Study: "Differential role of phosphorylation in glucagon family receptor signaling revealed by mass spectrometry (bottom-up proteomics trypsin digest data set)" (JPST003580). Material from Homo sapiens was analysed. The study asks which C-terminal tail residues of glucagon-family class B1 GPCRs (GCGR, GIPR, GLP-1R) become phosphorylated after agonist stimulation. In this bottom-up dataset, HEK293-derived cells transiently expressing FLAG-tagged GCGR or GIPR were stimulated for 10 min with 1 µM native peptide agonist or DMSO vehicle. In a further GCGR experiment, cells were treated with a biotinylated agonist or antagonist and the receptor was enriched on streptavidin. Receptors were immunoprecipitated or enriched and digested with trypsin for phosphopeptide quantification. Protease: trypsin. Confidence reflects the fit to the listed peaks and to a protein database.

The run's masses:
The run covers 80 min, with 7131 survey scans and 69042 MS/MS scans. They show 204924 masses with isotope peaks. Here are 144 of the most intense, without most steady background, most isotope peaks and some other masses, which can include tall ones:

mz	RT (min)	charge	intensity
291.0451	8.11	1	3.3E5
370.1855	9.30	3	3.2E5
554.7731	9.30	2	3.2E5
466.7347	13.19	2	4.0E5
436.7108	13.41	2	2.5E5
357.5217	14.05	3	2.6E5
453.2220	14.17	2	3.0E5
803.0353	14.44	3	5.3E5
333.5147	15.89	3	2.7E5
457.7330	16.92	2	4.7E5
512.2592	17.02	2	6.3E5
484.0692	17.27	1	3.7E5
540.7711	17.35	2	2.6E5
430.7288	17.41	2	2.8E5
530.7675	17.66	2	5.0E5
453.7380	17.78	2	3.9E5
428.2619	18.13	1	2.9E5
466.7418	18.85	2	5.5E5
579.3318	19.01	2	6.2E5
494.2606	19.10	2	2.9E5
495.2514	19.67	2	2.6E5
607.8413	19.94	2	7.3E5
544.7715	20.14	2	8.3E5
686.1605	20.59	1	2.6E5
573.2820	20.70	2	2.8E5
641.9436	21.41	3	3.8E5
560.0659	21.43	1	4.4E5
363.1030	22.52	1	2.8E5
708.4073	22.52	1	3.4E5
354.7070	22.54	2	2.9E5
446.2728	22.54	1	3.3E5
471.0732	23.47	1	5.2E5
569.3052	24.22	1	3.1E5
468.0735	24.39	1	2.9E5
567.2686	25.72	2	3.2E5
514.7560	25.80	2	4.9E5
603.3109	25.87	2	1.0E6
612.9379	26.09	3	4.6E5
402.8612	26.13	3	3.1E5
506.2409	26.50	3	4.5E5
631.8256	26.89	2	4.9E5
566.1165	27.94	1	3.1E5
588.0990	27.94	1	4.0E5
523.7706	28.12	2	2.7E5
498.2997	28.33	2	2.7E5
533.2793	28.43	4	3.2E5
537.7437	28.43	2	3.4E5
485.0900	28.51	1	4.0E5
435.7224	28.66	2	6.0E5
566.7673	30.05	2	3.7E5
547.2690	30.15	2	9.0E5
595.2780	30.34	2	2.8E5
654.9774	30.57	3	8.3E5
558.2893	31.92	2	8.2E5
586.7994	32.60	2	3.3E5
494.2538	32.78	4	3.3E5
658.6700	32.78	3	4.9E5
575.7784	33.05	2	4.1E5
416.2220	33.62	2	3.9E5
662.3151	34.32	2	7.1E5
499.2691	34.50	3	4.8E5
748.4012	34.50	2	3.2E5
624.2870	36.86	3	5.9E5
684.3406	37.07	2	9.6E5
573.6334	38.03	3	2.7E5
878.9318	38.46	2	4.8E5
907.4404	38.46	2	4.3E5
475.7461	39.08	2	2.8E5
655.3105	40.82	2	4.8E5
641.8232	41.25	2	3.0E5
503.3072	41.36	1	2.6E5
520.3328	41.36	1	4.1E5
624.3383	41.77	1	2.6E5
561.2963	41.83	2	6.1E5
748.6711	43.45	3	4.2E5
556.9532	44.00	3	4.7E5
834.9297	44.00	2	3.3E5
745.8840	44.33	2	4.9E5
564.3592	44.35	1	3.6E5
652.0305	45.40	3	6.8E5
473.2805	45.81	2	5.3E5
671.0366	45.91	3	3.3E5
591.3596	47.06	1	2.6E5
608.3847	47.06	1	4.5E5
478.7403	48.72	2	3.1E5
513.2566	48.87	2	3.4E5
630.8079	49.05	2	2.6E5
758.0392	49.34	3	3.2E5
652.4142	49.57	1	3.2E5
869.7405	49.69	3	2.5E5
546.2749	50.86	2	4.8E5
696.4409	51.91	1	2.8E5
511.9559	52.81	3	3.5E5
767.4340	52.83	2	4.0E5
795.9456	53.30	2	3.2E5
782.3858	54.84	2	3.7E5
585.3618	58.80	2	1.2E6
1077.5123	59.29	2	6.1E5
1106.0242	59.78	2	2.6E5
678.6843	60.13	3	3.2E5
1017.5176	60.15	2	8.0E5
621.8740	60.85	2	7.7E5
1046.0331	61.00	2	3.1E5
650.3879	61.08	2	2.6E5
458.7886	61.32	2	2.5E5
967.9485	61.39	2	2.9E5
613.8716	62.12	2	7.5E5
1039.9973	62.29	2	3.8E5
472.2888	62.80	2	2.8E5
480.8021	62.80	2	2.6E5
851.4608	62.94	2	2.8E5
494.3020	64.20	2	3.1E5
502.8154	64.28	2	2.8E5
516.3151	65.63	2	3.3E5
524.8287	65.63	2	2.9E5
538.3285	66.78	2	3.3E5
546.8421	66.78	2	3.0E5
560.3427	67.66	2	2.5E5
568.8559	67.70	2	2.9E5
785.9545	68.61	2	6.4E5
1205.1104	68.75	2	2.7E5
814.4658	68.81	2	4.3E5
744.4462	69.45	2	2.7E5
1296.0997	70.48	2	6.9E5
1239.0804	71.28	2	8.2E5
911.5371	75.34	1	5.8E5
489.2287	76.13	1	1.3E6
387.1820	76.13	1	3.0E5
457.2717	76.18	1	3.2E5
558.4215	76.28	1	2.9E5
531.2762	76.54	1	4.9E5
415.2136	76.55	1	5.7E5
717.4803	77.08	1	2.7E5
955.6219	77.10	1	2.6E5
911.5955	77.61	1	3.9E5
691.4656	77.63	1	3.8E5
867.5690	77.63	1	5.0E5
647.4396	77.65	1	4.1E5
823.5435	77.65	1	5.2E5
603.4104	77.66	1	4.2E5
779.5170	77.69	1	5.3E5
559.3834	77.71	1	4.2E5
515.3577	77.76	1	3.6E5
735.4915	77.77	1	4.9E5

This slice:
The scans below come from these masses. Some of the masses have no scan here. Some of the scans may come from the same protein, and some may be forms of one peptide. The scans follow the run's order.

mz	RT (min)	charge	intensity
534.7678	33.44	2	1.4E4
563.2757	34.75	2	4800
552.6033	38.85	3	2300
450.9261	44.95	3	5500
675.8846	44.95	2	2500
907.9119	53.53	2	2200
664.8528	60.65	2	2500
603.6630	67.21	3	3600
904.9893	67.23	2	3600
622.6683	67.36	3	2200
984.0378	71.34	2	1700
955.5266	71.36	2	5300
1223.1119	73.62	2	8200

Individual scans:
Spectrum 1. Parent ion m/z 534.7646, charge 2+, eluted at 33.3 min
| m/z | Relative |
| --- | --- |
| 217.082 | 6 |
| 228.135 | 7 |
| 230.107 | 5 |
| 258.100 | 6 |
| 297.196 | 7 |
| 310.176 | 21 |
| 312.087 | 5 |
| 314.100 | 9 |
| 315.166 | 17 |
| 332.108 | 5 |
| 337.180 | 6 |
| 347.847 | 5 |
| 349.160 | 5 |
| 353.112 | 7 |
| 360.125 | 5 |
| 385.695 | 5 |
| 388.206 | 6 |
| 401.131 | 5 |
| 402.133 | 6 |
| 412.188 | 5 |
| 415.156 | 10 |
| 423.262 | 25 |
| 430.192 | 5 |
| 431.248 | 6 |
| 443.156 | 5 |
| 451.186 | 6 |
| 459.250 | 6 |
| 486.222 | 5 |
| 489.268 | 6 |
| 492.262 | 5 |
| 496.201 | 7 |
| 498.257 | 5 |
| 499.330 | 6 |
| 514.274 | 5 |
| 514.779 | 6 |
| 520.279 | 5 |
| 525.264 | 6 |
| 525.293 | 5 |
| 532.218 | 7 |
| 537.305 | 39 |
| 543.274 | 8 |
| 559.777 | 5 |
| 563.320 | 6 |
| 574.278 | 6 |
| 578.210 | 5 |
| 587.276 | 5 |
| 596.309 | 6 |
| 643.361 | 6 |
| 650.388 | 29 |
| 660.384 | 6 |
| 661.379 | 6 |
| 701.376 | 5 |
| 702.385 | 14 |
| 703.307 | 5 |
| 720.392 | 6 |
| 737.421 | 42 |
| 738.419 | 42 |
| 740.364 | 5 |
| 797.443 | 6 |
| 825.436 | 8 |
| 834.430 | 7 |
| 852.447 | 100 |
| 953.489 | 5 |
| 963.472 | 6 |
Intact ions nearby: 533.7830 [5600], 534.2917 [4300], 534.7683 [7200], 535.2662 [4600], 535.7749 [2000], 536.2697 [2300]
Explained peaks:
y2+	310.176
y3+	423.262
y4+	537.305
y5+	650.388
y6+	737.421
y7+	852.447
y8+	953.489
b2+	217.082
b3+	332.108
b5+	532.218
y4-NH3+	520.279
y6-NH3+	720.392
y7-H2O+	834.430
b3-H2O+	314.100
b4-H2O+	401.131
internal-IN	228.135
internal-SIN	315.166
internal-DSIN	430.192
Best match: DTDSINLYK, probability 99%

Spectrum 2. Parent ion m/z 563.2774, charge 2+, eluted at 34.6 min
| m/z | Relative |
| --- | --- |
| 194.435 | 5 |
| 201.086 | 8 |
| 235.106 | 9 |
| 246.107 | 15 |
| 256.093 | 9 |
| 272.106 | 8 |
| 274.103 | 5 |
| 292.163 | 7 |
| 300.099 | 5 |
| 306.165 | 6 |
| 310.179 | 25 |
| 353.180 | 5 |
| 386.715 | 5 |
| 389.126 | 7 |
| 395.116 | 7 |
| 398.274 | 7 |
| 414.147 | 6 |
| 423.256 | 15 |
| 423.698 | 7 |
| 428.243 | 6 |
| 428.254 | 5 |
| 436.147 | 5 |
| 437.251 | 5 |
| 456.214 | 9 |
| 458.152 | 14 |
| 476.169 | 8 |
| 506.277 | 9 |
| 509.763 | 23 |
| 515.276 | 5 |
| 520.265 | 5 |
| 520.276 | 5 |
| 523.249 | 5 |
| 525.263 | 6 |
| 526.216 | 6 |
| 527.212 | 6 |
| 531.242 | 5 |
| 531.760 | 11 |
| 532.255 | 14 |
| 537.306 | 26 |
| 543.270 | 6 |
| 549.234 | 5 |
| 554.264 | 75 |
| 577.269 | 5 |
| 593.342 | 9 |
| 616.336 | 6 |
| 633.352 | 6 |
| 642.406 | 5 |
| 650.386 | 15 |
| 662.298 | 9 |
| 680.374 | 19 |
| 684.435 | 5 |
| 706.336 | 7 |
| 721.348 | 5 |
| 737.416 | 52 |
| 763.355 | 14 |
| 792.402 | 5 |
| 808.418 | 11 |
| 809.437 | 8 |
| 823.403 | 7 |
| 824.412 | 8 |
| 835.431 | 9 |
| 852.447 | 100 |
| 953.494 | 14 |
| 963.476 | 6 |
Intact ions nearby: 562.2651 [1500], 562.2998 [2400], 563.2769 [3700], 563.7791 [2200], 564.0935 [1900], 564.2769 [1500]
Compared with scan 1, the neutral mass is about 57.03 Da heavier. The peaks in common include scan 1's y2+, y3+, y4+, y5+, y6+, y7+ and y8+. Moved by the same mass: that scan's b2+ to 274.103, b3+ to 389.126.
Explained peaks:
y2+	310.179
y3+	423.256
y4+	537.306
y5+	650.386
y6+	737.416
y7+	852.447
y8+	953.494
b2+	274.103
b3+	389.126
b4+	476.169
y4-NH3+	520.276
y5-NH3+	633.352
y7-NH3+	835.431
b2-H2O+	256.093
b4-H2O+	458.152
a2+	246.107
parent-H2O++	554.264
Best match: [Carbamidomethyl]-DTDSINLYK, probability 90%

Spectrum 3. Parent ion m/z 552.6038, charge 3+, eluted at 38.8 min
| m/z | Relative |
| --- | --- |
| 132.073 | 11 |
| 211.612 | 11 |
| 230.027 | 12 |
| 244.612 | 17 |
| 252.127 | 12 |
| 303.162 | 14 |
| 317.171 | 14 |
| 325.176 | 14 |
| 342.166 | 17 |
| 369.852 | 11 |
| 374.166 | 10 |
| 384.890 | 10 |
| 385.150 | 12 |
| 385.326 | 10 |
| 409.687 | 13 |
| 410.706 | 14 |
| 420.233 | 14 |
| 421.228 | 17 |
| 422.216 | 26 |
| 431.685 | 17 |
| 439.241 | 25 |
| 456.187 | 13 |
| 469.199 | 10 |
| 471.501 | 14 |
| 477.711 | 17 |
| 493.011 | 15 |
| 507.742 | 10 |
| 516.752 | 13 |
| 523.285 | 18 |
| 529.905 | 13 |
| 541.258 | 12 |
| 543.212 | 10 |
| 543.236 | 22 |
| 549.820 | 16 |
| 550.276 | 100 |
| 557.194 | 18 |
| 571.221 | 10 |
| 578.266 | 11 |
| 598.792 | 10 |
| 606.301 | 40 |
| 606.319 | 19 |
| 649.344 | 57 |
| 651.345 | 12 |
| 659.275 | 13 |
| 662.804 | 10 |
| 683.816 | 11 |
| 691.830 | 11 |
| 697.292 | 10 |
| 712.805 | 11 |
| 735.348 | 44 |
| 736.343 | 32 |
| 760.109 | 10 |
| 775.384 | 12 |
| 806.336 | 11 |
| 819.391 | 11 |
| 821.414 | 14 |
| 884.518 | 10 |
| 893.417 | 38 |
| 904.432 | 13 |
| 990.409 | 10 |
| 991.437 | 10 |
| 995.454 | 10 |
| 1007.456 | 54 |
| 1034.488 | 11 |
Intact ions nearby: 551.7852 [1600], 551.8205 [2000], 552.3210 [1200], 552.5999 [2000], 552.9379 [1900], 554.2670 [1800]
Explained peaks:
y4+	606.301
y5+	735.348
y7+	893.417
y8+	1007.456
b3+	422.216
b3++	211.612
b4+	550.276
b5+	649.344
b5++	325.176
b7++	410.706
b8-NH3+	904.432
b9-H2O++	516.752
Best match: [Carbamidomethyl]-LHNQVNGTEWSWK, probability 70%

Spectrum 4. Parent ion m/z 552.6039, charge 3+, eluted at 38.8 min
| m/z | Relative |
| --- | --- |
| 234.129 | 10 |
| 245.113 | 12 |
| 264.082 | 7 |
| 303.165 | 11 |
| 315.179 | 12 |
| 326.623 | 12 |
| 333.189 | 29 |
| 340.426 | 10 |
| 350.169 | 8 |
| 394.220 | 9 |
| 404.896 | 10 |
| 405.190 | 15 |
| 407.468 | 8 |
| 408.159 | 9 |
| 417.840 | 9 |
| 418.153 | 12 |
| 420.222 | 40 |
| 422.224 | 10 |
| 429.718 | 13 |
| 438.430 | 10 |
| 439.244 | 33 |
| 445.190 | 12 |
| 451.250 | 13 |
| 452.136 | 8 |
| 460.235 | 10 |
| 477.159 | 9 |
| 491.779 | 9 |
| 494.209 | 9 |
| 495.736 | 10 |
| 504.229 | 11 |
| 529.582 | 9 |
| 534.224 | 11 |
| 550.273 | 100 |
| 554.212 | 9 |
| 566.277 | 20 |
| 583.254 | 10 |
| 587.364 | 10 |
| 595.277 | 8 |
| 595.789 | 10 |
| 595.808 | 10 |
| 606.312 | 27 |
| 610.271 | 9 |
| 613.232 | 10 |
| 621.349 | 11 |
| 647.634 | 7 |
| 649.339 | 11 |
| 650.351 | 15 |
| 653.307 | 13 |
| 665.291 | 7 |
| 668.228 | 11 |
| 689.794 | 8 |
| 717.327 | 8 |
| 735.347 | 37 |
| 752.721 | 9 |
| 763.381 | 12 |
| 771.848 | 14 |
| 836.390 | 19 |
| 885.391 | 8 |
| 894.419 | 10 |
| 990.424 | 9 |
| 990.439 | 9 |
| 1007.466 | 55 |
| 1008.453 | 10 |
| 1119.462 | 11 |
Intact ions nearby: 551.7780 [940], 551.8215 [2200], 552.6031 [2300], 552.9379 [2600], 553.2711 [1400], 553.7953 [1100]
Explained peaks:
y2+	333.189
y3+	420.222
y4+	606.312
y5+	735.347
y6+	836.390
y8+	1007.466
y8++	504.229
b4+	550.273
b5+	649.339
b6+	763.381
y2-H2O+	315.179
y5-H2O+	717.327
y8-NH3+	990.439
b3-NH3+	405.190
b10-NH3++	610.271
b11-H2O++	653.307
a3+	394.220
a5+	621.349
Best match: [Carbamidomethyl]-LHNQVNGTEWSWK, probability 50%; LH[Carbamidomethyl]NQVNGTEWSWK, probability 20%

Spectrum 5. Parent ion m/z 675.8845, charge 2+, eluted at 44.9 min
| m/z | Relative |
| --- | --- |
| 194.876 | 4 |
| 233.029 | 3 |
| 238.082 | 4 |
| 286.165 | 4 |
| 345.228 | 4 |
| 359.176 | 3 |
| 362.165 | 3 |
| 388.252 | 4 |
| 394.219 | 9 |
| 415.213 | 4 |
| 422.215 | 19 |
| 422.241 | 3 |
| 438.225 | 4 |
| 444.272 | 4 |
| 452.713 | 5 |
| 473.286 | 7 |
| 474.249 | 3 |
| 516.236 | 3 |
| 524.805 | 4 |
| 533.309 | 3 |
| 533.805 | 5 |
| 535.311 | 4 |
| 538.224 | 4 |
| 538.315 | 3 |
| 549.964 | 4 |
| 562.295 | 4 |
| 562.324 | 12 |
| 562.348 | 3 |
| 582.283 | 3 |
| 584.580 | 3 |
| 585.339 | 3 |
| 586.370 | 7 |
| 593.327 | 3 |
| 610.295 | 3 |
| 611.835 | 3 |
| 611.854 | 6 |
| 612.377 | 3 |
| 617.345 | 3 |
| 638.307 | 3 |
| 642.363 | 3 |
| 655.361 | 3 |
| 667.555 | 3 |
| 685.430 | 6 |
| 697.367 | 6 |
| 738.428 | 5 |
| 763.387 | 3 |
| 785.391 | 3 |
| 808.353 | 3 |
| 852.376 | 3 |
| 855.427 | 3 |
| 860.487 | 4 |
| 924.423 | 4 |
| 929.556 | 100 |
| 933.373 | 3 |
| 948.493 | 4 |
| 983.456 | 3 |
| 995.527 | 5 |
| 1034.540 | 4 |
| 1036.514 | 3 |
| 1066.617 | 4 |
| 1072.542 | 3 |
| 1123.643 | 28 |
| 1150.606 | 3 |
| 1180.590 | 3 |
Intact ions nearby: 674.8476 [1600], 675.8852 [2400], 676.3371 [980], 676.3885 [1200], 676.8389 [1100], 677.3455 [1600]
Explained peaks:
y3+	345.228
y4+	473.286
y5+	586.370
y6+	685.430
y8+	929.556
y9+	1066.617
y9++	533.805
y10+	1123.643
y10++	562.324
y11++	611.854
b4+	422.215
b8-H2O+	860.487
a4+	394.219
internal-PFVIQ	585.339
Best match: [Carbamidomethyl]-AVGHPFVIQLGR, probability 85%

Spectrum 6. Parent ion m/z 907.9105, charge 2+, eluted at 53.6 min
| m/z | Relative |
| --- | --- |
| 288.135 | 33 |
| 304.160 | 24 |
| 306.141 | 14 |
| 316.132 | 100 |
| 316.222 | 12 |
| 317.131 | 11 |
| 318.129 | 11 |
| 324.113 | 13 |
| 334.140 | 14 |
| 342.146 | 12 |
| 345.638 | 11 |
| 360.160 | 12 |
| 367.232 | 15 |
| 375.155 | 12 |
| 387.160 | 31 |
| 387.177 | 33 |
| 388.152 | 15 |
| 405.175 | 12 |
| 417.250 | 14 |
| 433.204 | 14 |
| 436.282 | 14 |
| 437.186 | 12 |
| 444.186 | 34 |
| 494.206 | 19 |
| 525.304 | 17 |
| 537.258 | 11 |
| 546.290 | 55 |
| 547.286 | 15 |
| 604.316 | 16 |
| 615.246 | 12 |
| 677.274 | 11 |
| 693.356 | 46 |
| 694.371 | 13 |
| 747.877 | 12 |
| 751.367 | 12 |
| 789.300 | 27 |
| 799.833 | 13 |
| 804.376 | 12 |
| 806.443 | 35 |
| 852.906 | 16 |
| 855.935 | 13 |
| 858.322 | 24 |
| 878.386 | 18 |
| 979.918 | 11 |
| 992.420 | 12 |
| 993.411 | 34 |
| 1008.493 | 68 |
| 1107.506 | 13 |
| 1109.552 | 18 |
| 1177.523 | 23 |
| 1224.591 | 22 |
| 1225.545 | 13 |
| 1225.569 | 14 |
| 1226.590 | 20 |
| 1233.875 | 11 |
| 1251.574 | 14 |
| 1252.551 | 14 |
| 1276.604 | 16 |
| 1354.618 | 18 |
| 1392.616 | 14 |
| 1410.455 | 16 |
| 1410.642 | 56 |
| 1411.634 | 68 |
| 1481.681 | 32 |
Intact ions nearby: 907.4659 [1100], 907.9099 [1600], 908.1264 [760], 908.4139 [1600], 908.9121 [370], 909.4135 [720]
Explained peaks:
y2+	304.160
y3+	433.204
y4+	546.290
y5+	693.356
y6+	806.443
y8+	1008.493
y9+	1109.552
y10+	1224.591
y12+	1410.642
y13+	1481.681
b2+	334.140
b3+	405.175
y12-H2O+	1392.616
b2-H2O+	316.132
b4-H2O+	444.186
b7-H2O+	789.300
a2+	306.141
y12+ 13C	1411.634
Best match: [Carbamidomethyl]-EFAGEDTSDLFLEER, probability 65%

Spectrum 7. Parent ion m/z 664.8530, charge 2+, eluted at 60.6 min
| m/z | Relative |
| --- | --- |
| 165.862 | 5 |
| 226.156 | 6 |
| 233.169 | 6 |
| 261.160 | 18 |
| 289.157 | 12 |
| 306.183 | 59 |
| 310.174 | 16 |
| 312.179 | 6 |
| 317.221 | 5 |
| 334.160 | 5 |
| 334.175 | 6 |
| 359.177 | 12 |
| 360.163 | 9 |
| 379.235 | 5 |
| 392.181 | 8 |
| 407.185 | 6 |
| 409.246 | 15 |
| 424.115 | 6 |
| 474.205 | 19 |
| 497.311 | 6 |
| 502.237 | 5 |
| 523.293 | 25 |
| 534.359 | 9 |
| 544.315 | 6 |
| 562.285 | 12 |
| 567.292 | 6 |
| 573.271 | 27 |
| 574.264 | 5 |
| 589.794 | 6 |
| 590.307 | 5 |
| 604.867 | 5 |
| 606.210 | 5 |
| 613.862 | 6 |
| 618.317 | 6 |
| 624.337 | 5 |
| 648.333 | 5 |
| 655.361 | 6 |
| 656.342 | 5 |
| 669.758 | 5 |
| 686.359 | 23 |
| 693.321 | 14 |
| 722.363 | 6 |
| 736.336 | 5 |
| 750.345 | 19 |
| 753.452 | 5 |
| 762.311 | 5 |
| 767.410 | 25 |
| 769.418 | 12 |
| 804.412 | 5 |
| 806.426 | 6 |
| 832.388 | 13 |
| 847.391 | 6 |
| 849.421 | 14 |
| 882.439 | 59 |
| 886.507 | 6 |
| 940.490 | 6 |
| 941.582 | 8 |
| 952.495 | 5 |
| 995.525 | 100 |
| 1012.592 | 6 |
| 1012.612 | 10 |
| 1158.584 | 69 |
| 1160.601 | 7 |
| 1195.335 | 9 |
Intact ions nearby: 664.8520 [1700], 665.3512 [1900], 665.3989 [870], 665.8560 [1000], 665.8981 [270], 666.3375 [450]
Explained peaks:
y2+	310.174
y3+	409.246
y4+	523.293
y6+	767.410
y7+	882.439
y8+	995.525
y9+	1158.584
b2+	334.175
b4+	562.285
b5+	693.321
b6+	806.426
a2+	306.183
parent-NH3++	656.342
internal-YLD	392.181
internal-DMLN	474.205
Best match: [Carbamidomethyl]-IYLDMLNVYK, probability 90%

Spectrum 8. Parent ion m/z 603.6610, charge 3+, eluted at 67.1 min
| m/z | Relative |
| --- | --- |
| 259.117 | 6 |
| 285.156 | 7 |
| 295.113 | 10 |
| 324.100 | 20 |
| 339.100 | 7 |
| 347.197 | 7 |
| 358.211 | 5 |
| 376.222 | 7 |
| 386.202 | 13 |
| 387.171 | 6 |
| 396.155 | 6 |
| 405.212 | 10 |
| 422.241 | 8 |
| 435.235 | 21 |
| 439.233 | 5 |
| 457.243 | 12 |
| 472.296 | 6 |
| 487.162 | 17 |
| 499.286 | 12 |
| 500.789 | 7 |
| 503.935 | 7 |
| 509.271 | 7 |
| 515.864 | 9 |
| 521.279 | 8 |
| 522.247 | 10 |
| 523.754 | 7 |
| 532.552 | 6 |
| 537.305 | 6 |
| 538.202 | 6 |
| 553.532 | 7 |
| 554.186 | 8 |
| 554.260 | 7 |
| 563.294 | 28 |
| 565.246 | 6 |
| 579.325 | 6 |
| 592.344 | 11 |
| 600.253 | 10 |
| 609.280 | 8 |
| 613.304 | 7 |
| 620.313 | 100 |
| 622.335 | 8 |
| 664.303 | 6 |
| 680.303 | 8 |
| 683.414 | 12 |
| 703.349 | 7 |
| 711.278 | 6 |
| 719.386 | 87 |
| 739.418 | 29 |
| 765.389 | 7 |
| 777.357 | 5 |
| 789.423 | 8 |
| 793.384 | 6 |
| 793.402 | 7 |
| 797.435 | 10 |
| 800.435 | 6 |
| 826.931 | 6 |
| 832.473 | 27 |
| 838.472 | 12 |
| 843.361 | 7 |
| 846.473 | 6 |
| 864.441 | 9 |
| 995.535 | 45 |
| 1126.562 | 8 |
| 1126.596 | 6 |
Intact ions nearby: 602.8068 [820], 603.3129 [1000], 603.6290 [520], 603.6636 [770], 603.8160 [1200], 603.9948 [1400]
Explained peaks:
y3+	435.235
y4+	563.294
y5+	620.313
y6+	719.386
y7+	832.473
y8+	995.535
y9+	1126.562
b7+	683.414
b8-NH3+	797.435
internal-VGQ	285.156
internal-MY	295.113
internal-YIV	376.222
internal-IASN	386.202
internal-IMYI	521.279
Best match: AIIASNIMYIVGQYPR, probability 90%

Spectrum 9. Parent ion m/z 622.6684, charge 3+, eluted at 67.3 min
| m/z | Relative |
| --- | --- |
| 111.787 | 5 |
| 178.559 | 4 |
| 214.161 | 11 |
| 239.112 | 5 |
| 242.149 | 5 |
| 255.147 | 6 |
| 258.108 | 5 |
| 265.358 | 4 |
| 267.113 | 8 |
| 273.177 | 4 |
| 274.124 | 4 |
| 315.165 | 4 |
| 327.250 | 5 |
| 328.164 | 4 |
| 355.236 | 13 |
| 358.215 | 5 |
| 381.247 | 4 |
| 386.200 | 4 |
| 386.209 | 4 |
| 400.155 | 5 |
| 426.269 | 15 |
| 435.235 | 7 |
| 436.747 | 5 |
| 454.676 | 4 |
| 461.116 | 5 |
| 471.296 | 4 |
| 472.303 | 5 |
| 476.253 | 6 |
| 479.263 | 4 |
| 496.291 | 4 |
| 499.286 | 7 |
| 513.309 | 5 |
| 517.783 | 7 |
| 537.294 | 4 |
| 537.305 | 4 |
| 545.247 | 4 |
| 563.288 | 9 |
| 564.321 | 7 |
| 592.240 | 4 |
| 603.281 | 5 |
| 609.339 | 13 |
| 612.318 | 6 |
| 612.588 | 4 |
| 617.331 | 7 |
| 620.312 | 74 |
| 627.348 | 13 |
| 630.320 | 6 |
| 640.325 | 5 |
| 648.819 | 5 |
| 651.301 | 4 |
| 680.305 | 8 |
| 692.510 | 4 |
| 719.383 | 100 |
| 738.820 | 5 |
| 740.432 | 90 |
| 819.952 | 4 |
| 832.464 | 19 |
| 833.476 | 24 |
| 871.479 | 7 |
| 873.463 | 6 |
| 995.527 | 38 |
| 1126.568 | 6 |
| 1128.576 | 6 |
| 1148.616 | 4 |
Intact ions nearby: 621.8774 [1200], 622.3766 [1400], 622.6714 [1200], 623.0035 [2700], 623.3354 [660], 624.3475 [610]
Against scan 8, the neutral mass is about 57.02 Da heavier. Shared peaks include scan 8's y3+, y4+, y5+, y6+, y7+, y8+ and y9+. Shifted by that mass: that scan's b7+ to 740.432.
Explained peaks:
y3+	435.235
y4+	563.288
y5+	620.312
y6+	719.383
y7+	832.464
y8+	995.527
y9+	1126.568
b2+	242.149
b3+	355.236
b4+	426.269
b5+	513.309
b6+	627.348
b7+	740.432
b8+	871.479
y2-NH3+	255.147
y5-NH3+	603.281
b6-H2O+	609.339
internal-SNI	315.165
internal-IASN	386.200
Best match: [Carbamidomethyl]-AIIASNIMYIVGQYPR, probability 75%

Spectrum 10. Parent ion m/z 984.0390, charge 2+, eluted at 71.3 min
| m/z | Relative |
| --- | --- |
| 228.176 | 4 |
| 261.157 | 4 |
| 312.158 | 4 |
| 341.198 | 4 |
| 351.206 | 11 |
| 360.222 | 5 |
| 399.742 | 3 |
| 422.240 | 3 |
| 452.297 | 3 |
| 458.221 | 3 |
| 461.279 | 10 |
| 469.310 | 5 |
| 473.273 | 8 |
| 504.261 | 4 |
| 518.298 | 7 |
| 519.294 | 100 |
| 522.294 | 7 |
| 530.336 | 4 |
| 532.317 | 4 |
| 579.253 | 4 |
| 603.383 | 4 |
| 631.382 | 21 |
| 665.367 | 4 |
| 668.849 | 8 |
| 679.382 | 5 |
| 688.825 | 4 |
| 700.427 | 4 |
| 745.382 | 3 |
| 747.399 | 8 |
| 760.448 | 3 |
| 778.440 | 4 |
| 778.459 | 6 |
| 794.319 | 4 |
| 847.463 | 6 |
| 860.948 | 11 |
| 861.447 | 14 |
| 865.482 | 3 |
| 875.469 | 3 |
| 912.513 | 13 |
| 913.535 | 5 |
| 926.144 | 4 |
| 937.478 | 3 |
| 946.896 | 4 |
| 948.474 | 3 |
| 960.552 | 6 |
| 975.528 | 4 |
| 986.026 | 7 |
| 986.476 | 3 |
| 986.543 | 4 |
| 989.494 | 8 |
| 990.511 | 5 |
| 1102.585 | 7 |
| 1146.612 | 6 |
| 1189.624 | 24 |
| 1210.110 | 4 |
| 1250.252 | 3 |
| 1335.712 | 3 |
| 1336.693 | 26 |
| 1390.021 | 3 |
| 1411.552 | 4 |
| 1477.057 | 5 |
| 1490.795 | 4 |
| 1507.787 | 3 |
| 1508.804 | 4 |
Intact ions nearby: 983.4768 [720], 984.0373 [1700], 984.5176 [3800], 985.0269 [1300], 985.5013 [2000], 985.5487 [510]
Explained peaks: -
Best match: no confident match

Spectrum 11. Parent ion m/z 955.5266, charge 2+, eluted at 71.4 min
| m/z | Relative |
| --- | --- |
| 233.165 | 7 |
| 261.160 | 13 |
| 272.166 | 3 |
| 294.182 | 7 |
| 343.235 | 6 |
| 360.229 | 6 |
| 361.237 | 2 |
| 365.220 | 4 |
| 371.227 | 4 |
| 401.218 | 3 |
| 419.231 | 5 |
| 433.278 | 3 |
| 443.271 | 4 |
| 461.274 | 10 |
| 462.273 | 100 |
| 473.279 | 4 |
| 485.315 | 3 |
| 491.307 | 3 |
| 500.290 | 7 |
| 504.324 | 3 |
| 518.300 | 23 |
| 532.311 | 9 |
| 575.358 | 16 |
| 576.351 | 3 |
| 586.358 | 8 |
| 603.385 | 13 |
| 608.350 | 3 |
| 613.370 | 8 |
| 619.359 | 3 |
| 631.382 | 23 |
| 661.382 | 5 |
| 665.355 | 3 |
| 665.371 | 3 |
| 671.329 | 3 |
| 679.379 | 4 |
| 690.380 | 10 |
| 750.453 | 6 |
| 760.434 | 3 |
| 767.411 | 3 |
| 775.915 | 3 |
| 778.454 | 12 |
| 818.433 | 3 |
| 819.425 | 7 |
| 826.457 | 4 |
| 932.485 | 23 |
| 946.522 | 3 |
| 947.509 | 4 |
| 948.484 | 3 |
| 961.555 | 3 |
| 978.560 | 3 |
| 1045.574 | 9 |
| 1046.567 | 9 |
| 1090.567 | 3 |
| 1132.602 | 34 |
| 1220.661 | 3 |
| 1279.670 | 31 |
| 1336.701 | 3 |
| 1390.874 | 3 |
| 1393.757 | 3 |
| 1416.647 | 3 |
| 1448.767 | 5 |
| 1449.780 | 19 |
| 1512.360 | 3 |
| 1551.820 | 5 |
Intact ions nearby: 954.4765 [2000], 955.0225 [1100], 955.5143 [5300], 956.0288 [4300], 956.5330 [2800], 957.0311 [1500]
Explained peaks:
y2+	294.182
y3+	365.220
y4+	462.273
y5+	575.358
y6+	690.380
y7+	818.433
y8+	932.485
y9+	1045.574
y10+	1132.602
y11+	1279.670
y13+	1449.780
y14++	775.915
b2+	261.160
b3+	360.229
b4+	461.274
b5+	518.300
b6+	631.382
b7+	778.454
b9+	978.560
b11+	1220.661
b13+	1448.767
y14-NH3++	767.411
b4-H2O+	443.271
b5-H2O+	500.290
b6-H2O+	613.370
b7-H2O+	760.434
a2+	233.165
a6+	603.385
a7+	750.453
parent-H2O++	946.522
internal-VTGL	371.227
internal-TGLF	419.231
Best match: LFVTGLFSLNQDIPAFK, probability 99%

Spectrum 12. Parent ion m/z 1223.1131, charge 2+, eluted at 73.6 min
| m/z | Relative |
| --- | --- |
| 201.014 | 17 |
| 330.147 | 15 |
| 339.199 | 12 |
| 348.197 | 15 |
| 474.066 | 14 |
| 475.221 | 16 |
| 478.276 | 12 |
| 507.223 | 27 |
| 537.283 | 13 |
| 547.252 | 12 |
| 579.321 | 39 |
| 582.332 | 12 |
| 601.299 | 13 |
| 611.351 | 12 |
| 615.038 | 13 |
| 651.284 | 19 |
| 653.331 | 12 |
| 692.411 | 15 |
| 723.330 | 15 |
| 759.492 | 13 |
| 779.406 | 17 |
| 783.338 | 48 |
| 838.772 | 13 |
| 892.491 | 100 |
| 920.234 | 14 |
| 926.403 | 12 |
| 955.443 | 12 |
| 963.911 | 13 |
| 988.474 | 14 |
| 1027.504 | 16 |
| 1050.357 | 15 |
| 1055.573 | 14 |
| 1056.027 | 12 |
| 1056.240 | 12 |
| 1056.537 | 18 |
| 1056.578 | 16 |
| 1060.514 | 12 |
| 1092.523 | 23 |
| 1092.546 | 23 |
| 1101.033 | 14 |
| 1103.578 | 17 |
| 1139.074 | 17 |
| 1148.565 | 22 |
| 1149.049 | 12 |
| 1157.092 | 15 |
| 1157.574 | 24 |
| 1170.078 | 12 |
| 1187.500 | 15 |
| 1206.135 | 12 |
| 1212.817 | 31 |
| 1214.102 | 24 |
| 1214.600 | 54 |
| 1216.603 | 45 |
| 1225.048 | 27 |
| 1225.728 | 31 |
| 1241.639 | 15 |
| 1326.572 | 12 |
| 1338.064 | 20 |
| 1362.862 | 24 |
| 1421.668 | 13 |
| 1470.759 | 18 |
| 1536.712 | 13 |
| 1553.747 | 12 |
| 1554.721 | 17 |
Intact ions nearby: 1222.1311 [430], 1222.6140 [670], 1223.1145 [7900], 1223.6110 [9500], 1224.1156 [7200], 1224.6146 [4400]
Explained peaks:
y4+	507.223
y6+	783.338
y13+	1553.747
b5+	478.276
b6+	579.321
b8+	779.406
b9+	892.491
b21++	1157.092
y13-NH3+	1536.712
y19-NH3++	1101.033
y21-H2O++	1157.574
b21-NH3++	1148.565
parent-H2O++	1214.102
parent-NH3++	1214.600
internal-PQIFD	601.299
Best match: LGGHITAEIPQIFDAVFEC[Carbamidomethyl]TLN, probability 85%

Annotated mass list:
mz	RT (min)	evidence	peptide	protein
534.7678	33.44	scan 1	DTDSINLYK	XPO1
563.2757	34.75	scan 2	[Carbamidomethyl]-DTDSINLYK	XPO1
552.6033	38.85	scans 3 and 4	[Carbamidomethyl]-LHNQVNGTEWSWK (uncertain)	XPO1, if the peptide is right
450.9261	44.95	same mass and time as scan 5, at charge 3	[Carbamidomethyl]-AVGHPFVIQLGR	XPO1
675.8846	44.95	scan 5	[Carbamidomethyl]-AVGHPFVIQLGR	XPO1
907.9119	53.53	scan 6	[Carbamidomethyl]-EFAGEDTSDLFLEER (uncertain)	XPO1, if the peptide is right
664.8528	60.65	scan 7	[Carbamidomethyl]-IYLDMLNVYK	XPO1
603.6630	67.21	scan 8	AIIASNIMYIVGQYPR	XPO1
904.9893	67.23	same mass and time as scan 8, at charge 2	AIIASNIMYIVGQYPR	XPO1
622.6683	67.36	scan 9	[Carbamidomethyl]-AIIASNIMYIVGQYPR (uncertain)	XPO1, if the peptide is right
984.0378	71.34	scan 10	no label	-
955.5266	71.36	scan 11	LFVTGLFSLNQDIPAFK	XPO1
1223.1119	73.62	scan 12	LGGHITAEIPQIFDAVFEC[Carbamidomethyl]TLN	XPO1

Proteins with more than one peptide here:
- Scans 1, 2, 5, 7, 8, 11 and 12: 6 peptides of Exportin-1 (XPO1, O14980). These scans cover residues 447-455, 538-553, 701-722, 811-832 and 996-1012 of its 1071 residues. Scans 3, 4, 6 and 9 may belong here too.